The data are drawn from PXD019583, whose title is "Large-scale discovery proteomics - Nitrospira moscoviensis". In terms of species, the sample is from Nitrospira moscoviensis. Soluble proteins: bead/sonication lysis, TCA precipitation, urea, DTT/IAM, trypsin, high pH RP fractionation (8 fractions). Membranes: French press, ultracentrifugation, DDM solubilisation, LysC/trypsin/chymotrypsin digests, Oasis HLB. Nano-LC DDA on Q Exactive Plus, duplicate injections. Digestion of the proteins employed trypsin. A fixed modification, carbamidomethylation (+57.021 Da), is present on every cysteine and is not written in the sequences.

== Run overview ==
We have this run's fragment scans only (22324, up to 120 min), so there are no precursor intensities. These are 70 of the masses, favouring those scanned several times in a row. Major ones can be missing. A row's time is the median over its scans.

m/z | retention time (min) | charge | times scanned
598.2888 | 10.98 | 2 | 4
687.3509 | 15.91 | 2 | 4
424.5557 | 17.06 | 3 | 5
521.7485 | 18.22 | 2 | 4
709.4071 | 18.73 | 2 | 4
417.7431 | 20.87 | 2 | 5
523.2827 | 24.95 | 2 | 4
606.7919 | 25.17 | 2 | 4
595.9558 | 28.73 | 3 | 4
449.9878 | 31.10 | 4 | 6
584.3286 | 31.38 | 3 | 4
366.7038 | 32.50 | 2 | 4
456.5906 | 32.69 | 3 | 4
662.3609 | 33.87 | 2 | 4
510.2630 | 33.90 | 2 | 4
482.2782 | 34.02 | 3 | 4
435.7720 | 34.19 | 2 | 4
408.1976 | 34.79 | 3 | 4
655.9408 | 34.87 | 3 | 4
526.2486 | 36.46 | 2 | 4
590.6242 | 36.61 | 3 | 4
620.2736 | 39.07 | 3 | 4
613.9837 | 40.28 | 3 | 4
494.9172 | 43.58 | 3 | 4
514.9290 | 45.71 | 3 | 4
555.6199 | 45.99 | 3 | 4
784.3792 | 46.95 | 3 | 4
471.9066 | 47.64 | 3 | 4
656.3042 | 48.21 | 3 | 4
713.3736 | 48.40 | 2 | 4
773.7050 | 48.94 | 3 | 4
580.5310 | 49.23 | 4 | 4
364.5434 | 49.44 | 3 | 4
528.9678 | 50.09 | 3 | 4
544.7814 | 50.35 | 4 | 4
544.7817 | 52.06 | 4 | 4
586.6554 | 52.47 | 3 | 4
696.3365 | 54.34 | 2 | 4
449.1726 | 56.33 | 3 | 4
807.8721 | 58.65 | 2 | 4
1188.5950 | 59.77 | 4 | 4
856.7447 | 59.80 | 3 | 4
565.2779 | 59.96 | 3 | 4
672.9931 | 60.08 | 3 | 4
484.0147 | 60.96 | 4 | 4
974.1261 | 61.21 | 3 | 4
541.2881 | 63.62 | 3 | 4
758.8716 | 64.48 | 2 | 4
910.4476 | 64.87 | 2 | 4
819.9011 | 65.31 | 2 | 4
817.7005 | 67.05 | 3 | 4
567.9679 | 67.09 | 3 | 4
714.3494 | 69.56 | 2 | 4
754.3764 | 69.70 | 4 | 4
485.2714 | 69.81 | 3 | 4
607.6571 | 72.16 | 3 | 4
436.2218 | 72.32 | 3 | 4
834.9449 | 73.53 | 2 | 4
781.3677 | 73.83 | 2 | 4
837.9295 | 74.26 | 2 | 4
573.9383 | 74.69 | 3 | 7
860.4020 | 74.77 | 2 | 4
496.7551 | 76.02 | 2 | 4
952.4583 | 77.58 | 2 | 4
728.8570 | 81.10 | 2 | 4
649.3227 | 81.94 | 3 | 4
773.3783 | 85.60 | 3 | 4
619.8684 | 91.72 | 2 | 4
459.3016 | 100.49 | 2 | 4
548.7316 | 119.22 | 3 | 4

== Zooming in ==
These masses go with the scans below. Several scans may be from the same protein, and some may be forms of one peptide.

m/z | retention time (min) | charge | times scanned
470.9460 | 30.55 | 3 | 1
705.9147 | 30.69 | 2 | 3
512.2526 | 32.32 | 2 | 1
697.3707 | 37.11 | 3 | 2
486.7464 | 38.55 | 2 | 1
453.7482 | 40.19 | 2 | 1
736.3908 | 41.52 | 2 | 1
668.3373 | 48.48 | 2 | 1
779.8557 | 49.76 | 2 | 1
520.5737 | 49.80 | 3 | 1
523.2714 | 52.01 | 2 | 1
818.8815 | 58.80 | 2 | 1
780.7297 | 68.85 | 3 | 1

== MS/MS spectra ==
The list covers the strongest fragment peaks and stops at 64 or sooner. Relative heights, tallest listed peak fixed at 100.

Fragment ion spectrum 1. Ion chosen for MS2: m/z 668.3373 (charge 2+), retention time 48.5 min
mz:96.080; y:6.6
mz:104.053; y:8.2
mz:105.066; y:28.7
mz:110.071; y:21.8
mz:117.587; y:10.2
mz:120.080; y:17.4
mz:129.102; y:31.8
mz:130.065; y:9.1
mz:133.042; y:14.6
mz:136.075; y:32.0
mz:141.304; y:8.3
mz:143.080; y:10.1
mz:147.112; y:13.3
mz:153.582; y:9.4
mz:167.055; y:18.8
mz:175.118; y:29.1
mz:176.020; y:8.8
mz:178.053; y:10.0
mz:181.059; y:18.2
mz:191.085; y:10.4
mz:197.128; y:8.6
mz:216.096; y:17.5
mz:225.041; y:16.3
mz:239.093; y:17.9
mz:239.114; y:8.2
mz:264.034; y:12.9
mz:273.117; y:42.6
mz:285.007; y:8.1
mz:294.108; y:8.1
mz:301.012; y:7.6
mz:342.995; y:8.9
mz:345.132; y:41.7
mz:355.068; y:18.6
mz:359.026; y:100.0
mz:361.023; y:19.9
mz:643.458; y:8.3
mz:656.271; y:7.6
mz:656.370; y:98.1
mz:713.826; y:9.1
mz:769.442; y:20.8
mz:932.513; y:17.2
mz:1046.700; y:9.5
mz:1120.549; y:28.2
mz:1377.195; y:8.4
Matches:
1. SQGMYLPPVTSR (0.99)
Protein: Photosynthesis system II assembly factor Ycf48/Hcf136-like domain-containing protein (NITMOv2_1373, A0A0K2GA26)
Ion assignments: 104.05 is immonium M; 136.08 is immonium Y; 175.12 is y1; 216.10 is b2; 273.12 is b3; 656.37 is y6; 769.44 is y7; 932.51 is y8

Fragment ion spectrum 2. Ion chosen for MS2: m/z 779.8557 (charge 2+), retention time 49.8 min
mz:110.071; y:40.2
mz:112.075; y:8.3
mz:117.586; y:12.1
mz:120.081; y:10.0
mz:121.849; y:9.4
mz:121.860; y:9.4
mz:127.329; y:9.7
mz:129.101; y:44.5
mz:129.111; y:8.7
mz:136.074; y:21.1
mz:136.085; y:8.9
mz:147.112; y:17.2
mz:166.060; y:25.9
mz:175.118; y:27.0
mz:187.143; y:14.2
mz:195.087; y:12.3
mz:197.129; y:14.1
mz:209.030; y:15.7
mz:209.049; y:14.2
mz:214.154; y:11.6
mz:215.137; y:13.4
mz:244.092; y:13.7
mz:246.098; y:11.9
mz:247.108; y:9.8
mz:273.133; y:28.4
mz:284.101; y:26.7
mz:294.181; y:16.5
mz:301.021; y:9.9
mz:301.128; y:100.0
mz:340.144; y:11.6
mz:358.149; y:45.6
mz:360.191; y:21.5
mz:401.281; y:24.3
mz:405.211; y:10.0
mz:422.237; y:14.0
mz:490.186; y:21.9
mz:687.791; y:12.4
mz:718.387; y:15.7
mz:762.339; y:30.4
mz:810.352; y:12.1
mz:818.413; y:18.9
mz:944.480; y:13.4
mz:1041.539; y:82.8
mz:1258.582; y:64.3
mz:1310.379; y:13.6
Matches:
1. YHGCPPEAMDLIR (0.99)
Protein: Iron-containing redox enzyme family protein (NITMOv2_2372, A0A0K2GDV4)
Ion assignments: 110.07 is immonium H; 136.07 is immonium Y; 175.12 is y1; 195.09 is internal-HG; 273.13 is a2; 301.13 is b2; 358.15 is b3; 401.28 is y3; 718.39 is y6; 944.48 is y8; 1041.54 is y9; 1258.58 is y11

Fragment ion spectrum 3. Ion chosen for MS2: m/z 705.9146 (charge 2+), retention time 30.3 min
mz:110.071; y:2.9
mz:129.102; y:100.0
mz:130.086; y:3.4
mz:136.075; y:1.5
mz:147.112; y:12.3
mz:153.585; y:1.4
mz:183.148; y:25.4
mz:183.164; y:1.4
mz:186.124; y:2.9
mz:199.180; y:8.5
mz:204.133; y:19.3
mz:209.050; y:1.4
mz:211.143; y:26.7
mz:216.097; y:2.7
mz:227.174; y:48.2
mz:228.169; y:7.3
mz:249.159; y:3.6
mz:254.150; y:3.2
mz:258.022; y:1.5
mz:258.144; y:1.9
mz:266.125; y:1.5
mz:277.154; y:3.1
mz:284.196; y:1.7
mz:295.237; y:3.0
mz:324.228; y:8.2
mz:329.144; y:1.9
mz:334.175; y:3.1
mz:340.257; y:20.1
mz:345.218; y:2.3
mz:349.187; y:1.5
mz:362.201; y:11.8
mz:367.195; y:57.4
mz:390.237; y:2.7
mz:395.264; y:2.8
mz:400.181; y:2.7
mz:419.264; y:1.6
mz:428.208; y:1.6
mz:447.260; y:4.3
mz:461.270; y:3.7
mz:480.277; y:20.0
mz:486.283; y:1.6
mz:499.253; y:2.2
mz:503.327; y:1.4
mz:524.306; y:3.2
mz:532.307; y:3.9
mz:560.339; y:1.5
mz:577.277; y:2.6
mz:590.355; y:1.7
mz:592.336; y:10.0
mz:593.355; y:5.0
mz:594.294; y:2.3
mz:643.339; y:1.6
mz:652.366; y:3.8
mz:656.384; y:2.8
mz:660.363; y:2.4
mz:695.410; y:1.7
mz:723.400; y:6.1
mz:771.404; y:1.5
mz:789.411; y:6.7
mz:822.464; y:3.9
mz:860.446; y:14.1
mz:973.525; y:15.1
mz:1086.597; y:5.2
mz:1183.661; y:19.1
Matches:
1. VKPLLAEQAVSQK (0.99)
Protein: RND efflux system, membrane fusion protein (NITMOv2_0024, A0A0K2G6A9)
Ion assignments: 129.10 is y1-18; 130.09 is y1-17; 147.11 is y1; 211.14 is b2-17; 228.17 is b2; 258.14 is y2-17; 324.23 is internal-PLL; 329.14 is internal-AEQ; 362.20 is y3; 395.26 is internal-PLLA; 400.18 is internal-AEQA; 428.21 is internal-EQAV; 461.27 is y4; 524.31 is internal-PLLAE; 532.31 is y5; 592.34 is y11^2+; 643.34 is y6-17; 652.37 is internal-PLLAEQ; 656.38 is y12^2+; 660.36 is y6; 771.40 is y7-18; 789.41 is y7; 860.45 is y8; 973.53 is y9; 1086.60 is y10; 1183.66 is y11

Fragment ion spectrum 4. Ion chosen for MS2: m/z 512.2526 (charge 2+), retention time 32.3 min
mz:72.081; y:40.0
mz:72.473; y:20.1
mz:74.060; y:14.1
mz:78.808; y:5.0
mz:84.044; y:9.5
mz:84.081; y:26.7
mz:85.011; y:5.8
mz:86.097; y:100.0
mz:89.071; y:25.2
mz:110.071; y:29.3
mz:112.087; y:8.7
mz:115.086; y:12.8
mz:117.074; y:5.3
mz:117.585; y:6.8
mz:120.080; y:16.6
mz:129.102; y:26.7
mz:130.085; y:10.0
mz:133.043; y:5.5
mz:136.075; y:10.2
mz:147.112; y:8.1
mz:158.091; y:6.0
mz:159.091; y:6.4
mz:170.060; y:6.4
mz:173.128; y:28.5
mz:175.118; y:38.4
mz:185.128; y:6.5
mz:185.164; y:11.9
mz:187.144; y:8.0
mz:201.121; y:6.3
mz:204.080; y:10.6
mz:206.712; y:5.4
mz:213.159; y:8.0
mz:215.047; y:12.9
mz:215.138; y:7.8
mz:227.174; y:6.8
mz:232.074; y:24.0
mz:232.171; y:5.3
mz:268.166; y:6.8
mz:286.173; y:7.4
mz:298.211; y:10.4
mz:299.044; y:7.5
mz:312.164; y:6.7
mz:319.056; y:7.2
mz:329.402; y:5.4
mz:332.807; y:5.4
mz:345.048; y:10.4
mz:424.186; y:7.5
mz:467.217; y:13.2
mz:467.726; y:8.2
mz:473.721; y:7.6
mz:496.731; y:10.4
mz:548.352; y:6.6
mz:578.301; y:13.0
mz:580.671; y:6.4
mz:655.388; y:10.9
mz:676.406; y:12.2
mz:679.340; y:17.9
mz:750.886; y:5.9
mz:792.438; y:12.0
Matches:
1. ACLTFAANR (0.98)
Protein: DUF433 domain-containing protein (NITMOv2_2692, A0A0K2GDS8)
Ion assignments: 74.06 is immonium T; 86.10 is immonium L/I; 112.09 is immonium R-17; 120.08 is immonium F; 133.04 is immonium C(cam); 158.09 is y1-17; 175.12 is y1; 204.08 is a2; 232.07 is b2; 467.73 is y8-18^2+; 578.30 is y5; 792.44 is y7

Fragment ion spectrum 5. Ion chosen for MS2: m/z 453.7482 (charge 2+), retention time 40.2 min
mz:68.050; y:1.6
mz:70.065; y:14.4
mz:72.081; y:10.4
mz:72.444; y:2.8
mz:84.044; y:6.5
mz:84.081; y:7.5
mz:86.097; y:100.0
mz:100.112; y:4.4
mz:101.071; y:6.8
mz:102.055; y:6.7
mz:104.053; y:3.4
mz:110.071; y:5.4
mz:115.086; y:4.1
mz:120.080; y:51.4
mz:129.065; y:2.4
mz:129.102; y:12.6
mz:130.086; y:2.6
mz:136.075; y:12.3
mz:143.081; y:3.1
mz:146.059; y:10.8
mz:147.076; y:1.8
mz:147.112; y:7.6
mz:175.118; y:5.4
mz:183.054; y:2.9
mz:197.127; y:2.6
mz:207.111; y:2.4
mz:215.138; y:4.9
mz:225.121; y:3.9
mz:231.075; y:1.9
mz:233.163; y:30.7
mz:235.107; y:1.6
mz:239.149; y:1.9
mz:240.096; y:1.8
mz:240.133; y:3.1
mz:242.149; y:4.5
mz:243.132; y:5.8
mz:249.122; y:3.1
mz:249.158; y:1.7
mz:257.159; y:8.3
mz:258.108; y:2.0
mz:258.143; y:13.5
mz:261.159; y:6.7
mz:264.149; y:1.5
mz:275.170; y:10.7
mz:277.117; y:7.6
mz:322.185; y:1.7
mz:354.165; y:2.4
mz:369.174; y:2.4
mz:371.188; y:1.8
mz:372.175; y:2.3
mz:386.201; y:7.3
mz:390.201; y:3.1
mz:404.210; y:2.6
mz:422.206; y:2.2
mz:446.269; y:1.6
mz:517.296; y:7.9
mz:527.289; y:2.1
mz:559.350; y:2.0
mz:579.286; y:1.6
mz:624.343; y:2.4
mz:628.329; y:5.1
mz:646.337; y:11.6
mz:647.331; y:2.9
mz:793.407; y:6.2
Matches:
1. LFELEQK (0.99)
Protein: Peptide chain release factor 2 (prfB, A0A0K2GCL6)
Ion assignments: 84.04 is immonium E-18; 84.08 is immonium K-17; 86.10 is immonium L/I; 101.07 is immonium Q; 102.06 is immonium E; 120.08 is immonium F; 129.10 is y1-18; 130.09 is y1-17; 147.11 is y1; 215.14 is internal-EL-28; 225.12 is internal-EL-18; 233.16 is a2; 240.10 is internal-EQ-18; 243.13 is internal-EL; 249.12 is internal-FE-28; 257.16 is y2-18; 258.11 is internal-EQ; 258.14 is y2-17; 261.16 is b2; 275.17 is y2; 277.12 is internal-FE; 354.17 is internal-ELE-18; 371.19 is internal-LEQ; 372.18 is internal-ELE; 386.20 is y3-18; 390.20 is b3; 404.21 is y3; 517.30 is y4; 628.33 is y5-18; 646.34 is y5; 793.41 is y6

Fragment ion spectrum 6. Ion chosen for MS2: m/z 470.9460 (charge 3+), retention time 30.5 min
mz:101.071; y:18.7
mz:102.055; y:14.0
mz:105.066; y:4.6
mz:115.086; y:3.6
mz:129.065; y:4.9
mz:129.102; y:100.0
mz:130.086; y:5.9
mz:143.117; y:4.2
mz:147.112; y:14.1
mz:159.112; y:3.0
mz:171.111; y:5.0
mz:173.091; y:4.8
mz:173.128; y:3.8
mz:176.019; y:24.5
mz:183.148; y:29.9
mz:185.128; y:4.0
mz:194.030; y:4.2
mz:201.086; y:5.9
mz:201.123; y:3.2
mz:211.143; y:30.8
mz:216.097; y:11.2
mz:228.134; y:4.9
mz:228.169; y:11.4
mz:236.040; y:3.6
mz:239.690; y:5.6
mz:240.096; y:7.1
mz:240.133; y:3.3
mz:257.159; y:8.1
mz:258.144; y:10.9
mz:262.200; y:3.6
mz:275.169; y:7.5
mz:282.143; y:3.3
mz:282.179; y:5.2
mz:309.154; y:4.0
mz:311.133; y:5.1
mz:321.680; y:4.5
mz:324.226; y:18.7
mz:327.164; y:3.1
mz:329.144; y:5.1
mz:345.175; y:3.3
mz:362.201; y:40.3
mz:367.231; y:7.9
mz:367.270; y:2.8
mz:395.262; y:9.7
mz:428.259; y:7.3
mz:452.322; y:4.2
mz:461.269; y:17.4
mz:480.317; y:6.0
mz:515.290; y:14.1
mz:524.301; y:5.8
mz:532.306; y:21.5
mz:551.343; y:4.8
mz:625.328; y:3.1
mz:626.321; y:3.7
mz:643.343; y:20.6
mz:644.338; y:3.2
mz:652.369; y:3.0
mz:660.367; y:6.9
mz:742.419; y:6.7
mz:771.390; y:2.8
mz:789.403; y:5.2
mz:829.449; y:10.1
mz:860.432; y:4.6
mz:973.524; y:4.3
Same neutral mass as scan 3, at another charge and at about the same time. Recurring here: scan 3's b2, y1, y3, y4, y5, y6, y7 and y9.
Matches:
1. VKPLLAEQAVSQK (0.99)
Protein: RND efflux system, membrane fusion protein (NITMOv2_0024, A0A0K2G6A9)
Ion assignments: 101.07 is immonium Q; 102.06 is immonium E; 129.10 is y1-18; 130.09 is y1-17; 147.11 is y1; 173.09 is y3-17^2+; 211.14 is b2-17; 228.17 is b2; 257.16 is y2-18; 258.14 is y2-17; 275.17 is y2; 311.13 is internal-AEQ-18; 321.68 is y6-18^2+; 324.23 is internal-PLL; 329.14 is internal-AEQ; 345.18 is y3-17; 362.20 is y3; 367.23 is b7-18^2+; 395.26 is internal-PLLA; 452.32 is internal-KPLL; 461.27 is y4; 524.30 is internal-PLLAE; 532.31 is y5; 660.37 is y6; 771.39 is y7-18; 789.40 is y7; 973.52 is y9
Looks chimeric with: ISVQSPVGR (2+, m/z 471.77): 201.12 is b2; 428.26 is y4; 515.29 is y5; 643.34 is y6; 742.42 is y7; 829.45 is y8

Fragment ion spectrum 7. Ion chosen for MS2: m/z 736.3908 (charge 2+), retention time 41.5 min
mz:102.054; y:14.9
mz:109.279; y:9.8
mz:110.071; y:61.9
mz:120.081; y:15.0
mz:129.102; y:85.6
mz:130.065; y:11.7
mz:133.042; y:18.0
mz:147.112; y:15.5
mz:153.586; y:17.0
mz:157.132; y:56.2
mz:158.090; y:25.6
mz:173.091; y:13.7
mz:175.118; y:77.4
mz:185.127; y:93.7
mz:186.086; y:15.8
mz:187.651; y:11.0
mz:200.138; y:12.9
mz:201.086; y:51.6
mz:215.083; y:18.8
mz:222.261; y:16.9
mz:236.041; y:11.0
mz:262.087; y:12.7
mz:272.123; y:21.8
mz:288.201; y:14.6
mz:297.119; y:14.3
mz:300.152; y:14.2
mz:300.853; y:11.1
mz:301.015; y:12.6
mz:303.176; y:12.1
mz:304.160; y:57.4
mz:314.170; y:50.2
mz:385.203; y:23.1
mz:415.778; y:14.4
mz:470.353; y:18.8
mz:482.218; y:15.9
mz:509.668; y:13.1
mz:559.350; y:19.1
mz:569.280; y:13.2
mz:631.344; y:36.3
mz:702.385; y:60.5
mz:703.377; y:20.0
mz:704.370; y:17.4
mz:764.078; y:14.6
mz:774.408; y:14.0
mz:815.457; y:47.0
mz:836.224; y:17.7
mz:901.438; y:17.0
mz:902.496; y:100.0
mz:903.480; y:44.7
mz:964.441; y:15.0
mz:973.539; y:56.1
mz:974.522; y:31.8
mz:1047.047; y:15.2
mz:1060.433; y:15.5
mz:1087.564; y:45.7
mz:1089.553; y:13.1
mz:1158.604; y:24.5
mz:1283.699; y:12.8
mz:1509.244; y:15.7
Matches:
1. IAEANASLAQQSLR (0.99)
Protein: Calcium-transporting ATPase (yloB, A0A0K2GI47)
Ion assignments: 102.05 is immonium E; 157.13 is a2; 158.09 is y1-17; 173.09 is internal-AE-28; 175.12 is y1; 185.13 is b2; 186.09 is internal-AN; 201.09 is internal-AE; 272.12 is internal-AEA; 288.20 is y2; 314.17 is b3; 385.20 is b4; 482.22 is b5-17; 631.34 is y5; 702.39 is y6; 815.46 is y7; 902.50 is y8; 973.54 is y9; 1087.56 is y10; 1158.60 is y11

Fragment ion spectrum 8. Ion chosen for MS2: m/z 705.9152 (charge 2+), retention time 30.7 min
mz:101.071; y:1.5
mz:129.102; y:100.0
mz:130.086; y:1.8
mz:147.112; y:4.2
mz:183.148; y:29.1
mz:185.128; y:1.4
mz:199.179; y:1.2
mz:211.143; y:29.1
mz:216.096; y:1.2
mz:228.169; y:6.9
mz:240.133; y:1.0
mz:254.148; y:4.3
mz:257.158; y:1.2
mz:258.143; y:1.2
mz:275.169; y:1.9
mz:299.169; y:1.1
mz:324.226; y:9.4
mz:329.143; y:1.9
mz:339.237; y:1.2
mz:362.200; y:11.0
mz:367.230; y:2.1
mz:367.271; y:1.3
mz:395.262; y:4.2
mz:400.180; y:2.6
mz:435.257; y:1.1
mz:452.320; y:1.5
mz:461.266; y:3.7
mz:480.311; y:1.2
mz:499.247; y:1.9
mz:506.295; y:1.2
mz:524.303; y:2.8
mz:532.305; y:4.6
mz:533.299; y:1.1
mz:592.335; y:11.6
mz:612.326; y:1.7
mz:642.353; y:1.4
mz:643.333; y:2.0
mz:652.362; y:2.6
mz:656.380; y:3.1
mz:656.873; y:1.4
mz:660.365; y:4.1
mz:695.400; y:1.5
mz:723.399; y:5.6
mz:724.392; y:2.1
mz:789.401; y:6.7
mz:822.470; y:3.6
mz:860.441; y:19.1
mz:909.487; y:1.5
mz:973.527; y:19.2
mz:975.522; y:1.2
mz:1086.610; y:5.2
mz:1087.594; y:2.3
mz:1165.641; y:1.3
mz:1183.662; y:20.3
The same neutral mass as scan 6, at another charge and at about the same time. Recurring here: that scan's y1, y2, y3, y4, y5, y6, y7 and y9.
Matches:
1. VKPLLAEQAVSQK (0.99)
Protein: RND efflux system, membrane fusion protein (NITMOv2_0024, A0A0K2G6A9)
Ion assignments: 101.07 is immonium Q; 129.10 is y1-18; 130.09 is y1-17; 147.11 is y1; 185.13 is internal-LA; 211.14 is b2-17; 216.10 is internal-SQ; 228.17 is b2; 257.16 is y2-18; 258.14 is y2-17; 275.17 is y2; 299.17 is internal-QAV; 324.23 is internal-PLL; 329.14 is internal-AEQ; 339.24 is internal-KPL; 362.20 is y3; 367.23 is b7-18^2+; 395.26 is internal-PLLA; 400.18 is internal-AEQA; 452.32 is internal-KPLL; 461.27 is y4; 524.30 is internal-PLLAE; 532.31 is y5; 592.34 is y11^2+; 642.35 is y6-18; 643.33 is y6-17; 652.36 is internal-PLLAEQ; 656.38 is y12^2+; 660.37 is y6; 789.40 is y7; 860.44 is y8; 973.53 is y9; 1086.61 is y10; 1165.64 is y11-18; 1183.66 is y11

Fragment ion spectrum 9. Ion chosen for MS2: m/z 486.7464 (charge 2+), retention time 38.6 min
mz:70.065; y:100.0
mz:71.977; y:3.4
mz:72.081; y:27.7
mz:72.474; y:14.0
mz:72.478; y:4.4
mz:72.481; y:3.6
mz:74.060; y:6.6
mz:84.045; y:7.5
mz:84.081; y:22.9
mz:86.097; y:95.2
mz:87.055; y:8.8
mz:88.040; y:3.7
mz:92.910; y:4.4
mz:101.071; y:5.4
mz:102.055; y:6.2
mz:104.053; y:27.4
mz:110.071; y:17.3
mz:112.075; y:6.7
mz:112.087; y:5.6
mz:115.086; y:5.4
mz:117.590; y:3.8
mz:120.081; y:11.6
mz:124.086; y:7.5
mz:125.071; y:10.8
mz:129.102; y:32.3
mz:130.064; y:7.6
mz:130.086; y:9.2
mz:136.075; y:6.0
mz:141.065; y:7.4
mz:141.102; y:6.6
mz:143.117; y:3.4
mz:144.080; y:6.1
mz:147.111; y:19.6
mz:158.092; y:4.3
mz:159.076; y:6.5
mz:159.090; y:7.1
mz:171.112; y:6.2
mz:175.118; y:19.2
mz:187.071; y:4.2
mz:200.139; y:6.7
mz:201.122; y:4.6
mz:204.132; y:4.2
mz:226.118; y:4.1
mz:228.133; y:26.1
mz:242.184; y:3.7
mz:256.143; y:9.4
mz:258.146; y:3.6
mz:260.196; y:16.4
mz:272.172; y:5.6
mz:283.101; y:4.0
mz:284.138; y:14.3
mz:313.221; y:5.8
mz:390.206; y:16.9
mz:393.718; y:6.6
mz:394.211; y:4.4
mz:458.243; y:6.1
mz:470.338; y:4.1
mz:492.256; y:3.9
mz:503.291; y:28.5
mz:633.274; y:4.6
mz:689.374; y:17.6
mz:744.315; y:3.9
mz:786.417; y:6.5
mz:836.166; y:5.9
Matches:
1. ADPWLSGAR (0.99)
Protein: Diaminopimelate decarboxylase (NITMOv2_3385, A0A0K2GGN1)
Ion assignments: 70.07 is immonium P; 86.10 is immonium L/I; 88.04 is immonium D; 112.09 is immonium R-17; 158.09 is y1-17; 159.08 is a2; 159.09 is immonium W; 175.12 is y1; 187.07 is b2; 201.12 is internal-LS; 256.14 is internal-PW-28; 258.15 is internal-LSG; 284.14 is internal-PW; 390.21 is y4; 393.72 is y7^2+; 503.29 is y5; 689.37 is y6; 786.42 is y7

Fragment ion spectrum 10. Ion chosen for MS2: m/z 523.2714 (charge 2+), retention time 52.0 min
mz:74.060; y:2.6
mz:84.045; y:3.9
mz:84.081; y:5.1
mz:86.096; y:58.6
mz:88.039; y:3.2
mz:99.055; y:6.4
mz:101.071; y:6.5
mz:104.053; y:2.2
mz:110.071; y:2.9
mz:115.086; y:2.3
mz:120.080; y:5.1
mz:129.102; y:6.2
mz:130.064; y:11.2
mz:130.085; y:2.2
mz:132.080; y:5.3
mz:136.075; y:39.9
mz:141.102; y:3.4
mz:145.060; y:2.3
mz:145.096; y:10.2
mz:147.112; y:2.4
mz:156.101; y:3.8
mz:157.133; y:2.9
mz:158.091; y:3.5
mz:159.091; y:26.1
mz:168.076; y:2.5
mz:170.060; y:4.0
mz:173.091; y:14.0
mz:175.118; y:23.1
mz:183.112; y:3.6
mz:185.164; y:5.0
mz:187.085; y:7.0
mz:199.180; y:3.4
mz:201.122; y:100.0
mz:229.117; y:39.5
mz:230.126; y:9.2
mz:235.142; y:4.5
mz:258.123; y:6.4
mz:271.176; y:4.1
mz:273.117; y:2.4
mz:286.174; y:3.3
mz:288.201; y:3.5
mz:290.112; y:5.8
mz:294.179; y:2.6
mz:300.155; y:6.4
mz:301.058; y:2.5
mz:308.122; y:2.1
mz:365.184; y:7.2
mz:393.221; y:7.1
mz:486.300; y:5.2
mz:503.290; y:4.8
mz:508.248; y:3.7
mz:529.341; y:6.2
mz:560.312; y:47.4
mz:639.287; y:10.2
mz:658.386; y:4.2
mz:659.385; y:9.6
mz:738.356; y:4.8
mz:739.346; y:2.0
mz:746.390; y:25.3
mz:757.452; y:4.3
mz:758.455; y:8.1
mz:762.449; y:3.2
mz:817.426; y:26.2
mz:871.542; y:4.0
Matches:
1. DIAWGSQIR (0.99)
Protein: Peptide chain release factor 2 (prfB, A0A0K2GCL6)
Ion assignments: 84.05 is immonium Q-17; 86.10 is immonium L/I; 88.04 is a1; 101.07 is immonium Q; 158.09 is y1-17; 159.09 is immonium W; 175.12 is y1; 201.12 is a2; 229.12 is b2; 230.13 is internal-AW-28; 258.12 is internal-AW; 271.18 is y2-17; 273.12 is internal-GSQ; 288.20 is y2; 300.16 is b3; 365.18 is y6-17^2+; 503.29 is y4; 560.31 is y5; 746.39 is y6; 817.43 is y7
Looks chimeric with: GSYVMDFAR (2+, m/z 523.24): 145.06 is b2; 308.12 is b3; 393.22 is y3; 508.25 is y4; 639.29 is y5; 738.36 is y6

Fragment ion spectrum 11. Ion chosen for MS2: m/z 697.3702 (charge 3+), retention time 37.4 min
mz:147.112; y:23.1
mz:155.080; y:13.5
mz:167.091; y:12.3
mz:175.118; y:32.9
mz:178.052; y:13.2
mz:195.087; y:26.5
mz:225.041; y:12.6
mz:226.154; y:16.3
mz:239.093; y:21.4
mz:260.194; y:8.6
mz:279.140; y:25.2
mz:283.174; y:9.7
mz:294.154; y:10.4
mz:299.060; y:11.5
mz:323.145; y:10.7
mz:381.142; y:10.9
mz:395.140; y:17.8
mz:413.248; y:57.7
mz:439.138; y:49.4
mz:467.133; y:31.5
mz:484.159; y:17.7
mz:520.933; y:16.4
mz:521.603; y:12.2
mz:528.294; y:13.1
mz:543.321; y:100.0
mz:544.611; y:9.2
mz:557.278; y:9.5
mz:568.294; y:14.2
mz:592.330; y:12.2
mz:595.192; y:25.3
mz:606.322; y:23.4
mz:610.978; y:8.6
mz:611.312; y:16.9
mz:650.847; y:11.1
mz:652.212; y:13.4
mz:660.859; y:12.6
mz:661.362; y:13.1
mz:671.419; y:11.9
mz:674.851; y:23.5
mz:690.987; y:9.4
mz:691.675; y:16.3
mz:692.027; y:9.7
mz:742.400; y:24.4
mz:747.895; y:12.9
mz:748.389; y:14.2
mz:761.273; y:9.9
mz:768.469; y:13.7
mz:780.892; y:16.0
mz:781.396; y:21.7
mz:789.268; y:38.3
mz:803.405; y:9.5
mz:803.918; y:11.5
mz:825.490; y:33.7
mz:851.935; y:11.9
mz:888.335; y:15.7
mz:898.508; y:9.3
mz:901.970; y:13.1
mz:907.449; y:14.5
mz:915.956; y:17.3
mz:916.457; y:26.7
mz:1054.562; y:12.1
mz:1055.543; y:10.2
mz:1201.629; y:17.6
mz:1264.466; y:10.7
Matches:
1. RREDAIATGLQHPDAAQLK (0.90)
Protein: RND efflux system, membrane fusion protein (NITMOv2_0024, A0A0K2G6A9)
Ion assignments: 147.11 is y1; 260.19 is y2; 279.14 is b4^2+; 557.28 is b4; 606.32 is b11^2+; 674.85 is b12^2+; 742.40 is y7; 780.89 is b14^2+; 781.40 is b14^2+ 13C; 851.94 is b16^2+; 907.45 is b17-17^2+; 915.96 is b17^2+; 916.46 is b17^2+ 13C

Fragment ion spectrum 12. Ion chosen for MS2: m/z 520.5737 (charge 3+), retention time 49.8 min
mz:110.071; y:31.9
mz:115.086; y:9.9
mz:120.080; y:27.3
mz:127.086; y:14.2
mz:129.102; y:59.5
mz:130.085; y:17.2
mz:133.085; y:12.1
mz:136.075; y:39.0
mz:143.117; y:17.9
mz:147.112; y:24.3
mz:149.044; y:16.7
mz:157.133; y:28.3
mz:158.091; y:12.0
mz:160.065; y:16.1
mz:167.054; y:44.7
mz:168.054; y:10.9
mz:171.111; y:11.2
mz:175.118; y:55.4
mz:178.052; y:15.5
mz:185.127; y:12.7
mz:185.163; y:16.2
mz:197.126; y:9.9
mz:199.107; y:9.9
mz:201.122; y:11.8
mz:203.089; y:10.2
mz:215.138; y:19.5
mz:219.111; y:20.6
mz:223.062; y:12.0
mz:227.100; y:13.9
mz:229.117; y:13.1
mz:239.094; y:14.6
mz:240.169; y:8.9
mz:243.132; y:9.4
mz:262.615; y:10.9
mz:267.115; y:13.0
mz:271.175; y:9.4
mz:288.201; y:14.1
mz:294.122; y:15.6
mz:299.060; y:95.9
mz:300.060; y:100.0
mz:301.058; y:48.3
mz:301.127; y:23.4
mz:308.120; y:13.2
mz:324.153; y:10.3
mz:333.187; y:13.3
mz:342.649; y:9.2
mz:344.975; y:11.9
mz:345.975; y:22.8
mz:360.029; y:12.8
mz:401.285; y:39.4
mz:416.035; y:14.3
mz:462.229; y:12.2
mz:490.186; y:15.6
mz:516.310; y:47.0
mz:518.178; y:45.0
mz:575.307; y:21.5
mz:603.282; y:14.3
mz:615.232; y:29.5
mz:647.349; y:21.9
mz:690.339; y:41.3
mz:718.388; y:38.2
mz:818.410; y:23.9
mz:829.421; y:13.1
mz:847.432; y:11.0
Matches:
1. YHGCPPEAMDLIR via the M+1 peak (0.99)
Protein: Iron-containing redox enzyme family protein (NITMOv2_2372, A0A0K2GDV4)
Ion assignments: 110.07 is immonium H; 136.08 is immonium Y; 158.09 is y1-17; 175.12 is y1; 271.18 is y2-17; 288.20 is y2; 301.13 is b2; 308.12 is b5^2+; 324.15 is internal-PPE; 401.29 is y3; 490.19 is a4; 516.31 is y4; 518.18 is b4; 615.23 is b5; 647.35 is y5; 718.39 is y6; 829.42 is y7-18; 847.43 is y7

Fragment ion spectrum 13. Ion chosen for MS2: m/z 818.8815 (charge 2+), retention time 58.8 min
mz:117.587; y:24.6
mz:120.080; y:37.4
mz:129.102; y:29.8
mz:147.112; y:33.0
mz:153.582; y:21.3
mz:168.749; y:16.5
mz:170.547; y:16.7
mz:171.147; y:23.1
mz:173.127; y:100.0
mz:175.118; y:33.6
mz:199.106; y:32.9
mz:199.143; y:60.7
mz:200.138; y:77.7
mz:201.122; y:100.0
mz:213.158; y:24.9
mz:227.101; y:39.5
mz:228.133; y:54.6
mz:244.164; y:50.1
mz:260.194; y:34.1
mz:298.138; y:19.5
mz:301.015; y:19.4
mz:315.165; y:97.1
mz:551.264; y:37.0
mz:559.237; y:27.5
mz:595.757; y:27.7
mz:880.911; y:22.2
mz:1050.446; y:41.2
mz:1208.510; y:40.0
Matches:
1. SINIGTPEASDCFPK via the M+1 peak (0.99)
Protein: Photosynthesis system II assembly factor Ycf48/Hcf136-like domain-containing protein (NITMOv2_1373, A0A0K2GA26)
Ion assignments: 120.08 is immonium F; 129.10 is y1-18; 147.11 is y1; 173.13 is a2; 199.11 is internal-TP; 200.14 is internal-IN-28; 201.12 is b2; 227.10 is internal-PE; 228.13 is internal-IN; 244.16 is y2; 298.14 is b3-17; 315.17 is b3; 551.26 is y4; 595.76 is y11-18^2+; 1050.45 is y9; 1208.51 is y11

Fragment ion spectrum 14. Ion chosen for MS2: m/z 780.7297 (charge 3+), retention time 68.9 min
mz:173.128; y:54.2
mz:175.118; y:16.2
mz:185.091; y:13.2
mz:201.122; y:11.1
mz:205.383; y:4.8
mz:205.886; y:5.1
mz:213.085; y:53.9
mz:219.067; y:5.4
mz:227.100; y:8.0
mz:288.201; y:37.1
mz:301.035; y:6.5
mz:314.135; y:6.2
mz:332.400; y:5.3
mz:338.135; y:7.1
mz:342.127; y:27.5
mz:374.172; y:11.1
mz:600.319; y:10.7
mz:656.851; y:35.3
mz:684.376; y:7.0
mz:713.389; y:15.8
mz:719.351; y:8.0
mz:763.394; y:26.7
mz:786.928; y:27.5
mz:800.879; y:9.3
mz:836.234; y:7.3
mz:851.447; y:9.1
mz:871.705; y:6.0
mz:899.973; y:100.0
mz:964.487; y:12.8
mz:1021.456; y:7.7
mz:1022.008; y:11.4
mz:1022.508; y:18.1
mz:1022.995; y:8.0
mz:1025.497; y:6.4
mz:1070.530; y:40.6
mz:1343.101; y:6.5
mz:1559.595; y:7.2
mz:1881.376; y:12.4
Matches:
1. TVPDEPEFIGQAEASRPVEIR (0.99)
Protein: RND efflux system, membrane fusion protein (NITMOv2_0024, A0A0K2G6A9)
Ion assignments: 173.13 is a2; 175.12 is y1; 185.09 is internal-PD-28; 201.12 is b2; 213.09 is internal-PD; 227.10 is internal-EP; 288.20 is y2; 342.13 is internal-PDE; 374.17 is internal-PEF; 656.85 is y12^2+; 713.39 is y13^2+; 786.93 is y14^2+; 851.45 is y15^2+; 899.97 is y16^2+; 964.49 is y17^2+; 1022.01 is y18^2+; 1022.51 is y18^2+ 13C; 1070.53 is y19^2+

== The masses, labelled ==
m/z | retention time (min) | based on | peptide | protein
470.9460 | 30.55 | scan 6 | VKPLLAEQAVSQK | RND efflux system, membrane fusion protein (A0A0K2G6A9)
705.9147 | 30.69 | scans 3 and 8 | VKPLLAEQAVSQK | RND efflux system, membrane fusion protein (A0A0K2G6A9)
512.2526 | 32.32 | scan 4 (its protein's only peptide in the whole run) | ACLTFAANR | DUF433 domain-containing protein (A0A0K2GDS8) (rests on one peptide)
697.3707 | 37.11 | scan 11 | RREDAIATGLQHPDAAQLK | RND efflux system, membrane fusion protein (A0A0K2G6A9)
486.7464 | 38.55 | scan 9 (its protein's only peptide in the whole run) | ADPWLSGAR | Diaminopimelate decarboxylase (A0A0K2GGN1) (rests on one peptide)
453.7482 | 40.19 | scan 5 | LFELEQK | prfB
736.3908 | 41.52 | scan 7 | IAEANASLAQQSLR | yloB
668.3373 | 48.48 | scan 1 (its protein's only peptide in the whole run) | SQGMYLPPVTSR | Photosynthesis system II assembly factor Ycf48/Hcf136-like domain-containing protein (A0A0K2GA26) (rests on one peptide)
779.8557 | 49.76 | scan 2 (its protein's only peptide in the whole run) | YHGCPPEAMDLIR | Iron-containing redox enzyme family protein (A0A0K2GDV4) (rests on one peptide)
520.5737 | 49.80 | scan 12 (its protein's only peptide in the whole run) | YHGCPPEAMDLIR via the M+1 peak | Iron-containing redox enzyme family protein (A0A0K2GDV4) (rests on one peptide)
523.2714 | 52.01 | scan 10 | DIAWGSQIR | prfB
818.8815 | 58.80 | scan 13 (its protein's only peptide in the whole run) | SINIGTPEASDCFPK via the M+1 peak | Photosynthesis system II assembly factor Ycf48/Hcf136-like domain-containing protein (A0A0K2GA26) (rests on one peptide)
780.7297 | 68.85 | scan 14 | TVPDEPEFIGQAEASRPVEIR | RND efflux system, membrane fusion protein (A0A0K2G6A9)

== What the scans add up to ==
- Scans 1 and 13: 2 peptides of Photosynthesis system II assembly factor Ycf48/Hcf136-like domain-containing protein (NITMOv2_1373, A0A0K2GA26). These scans cover residues 628-639 and 775-789 of its 1035 residues.
- Scans 3, 6, 8, 11 and 14: 3 peptides of RND efflux system, membrane fusion protein (NITMOv2_0024, A0A0K2G6A9). These scans cover residues 54-74, 134-146 and 230-248 of its 415 residues.
- Scans 5 and 10: 2 peptides of Peptide chain release factor 2 (prfB, A0A0K2GCL6). These scans cover residues 291-297 and 312-320 of its 381 residues.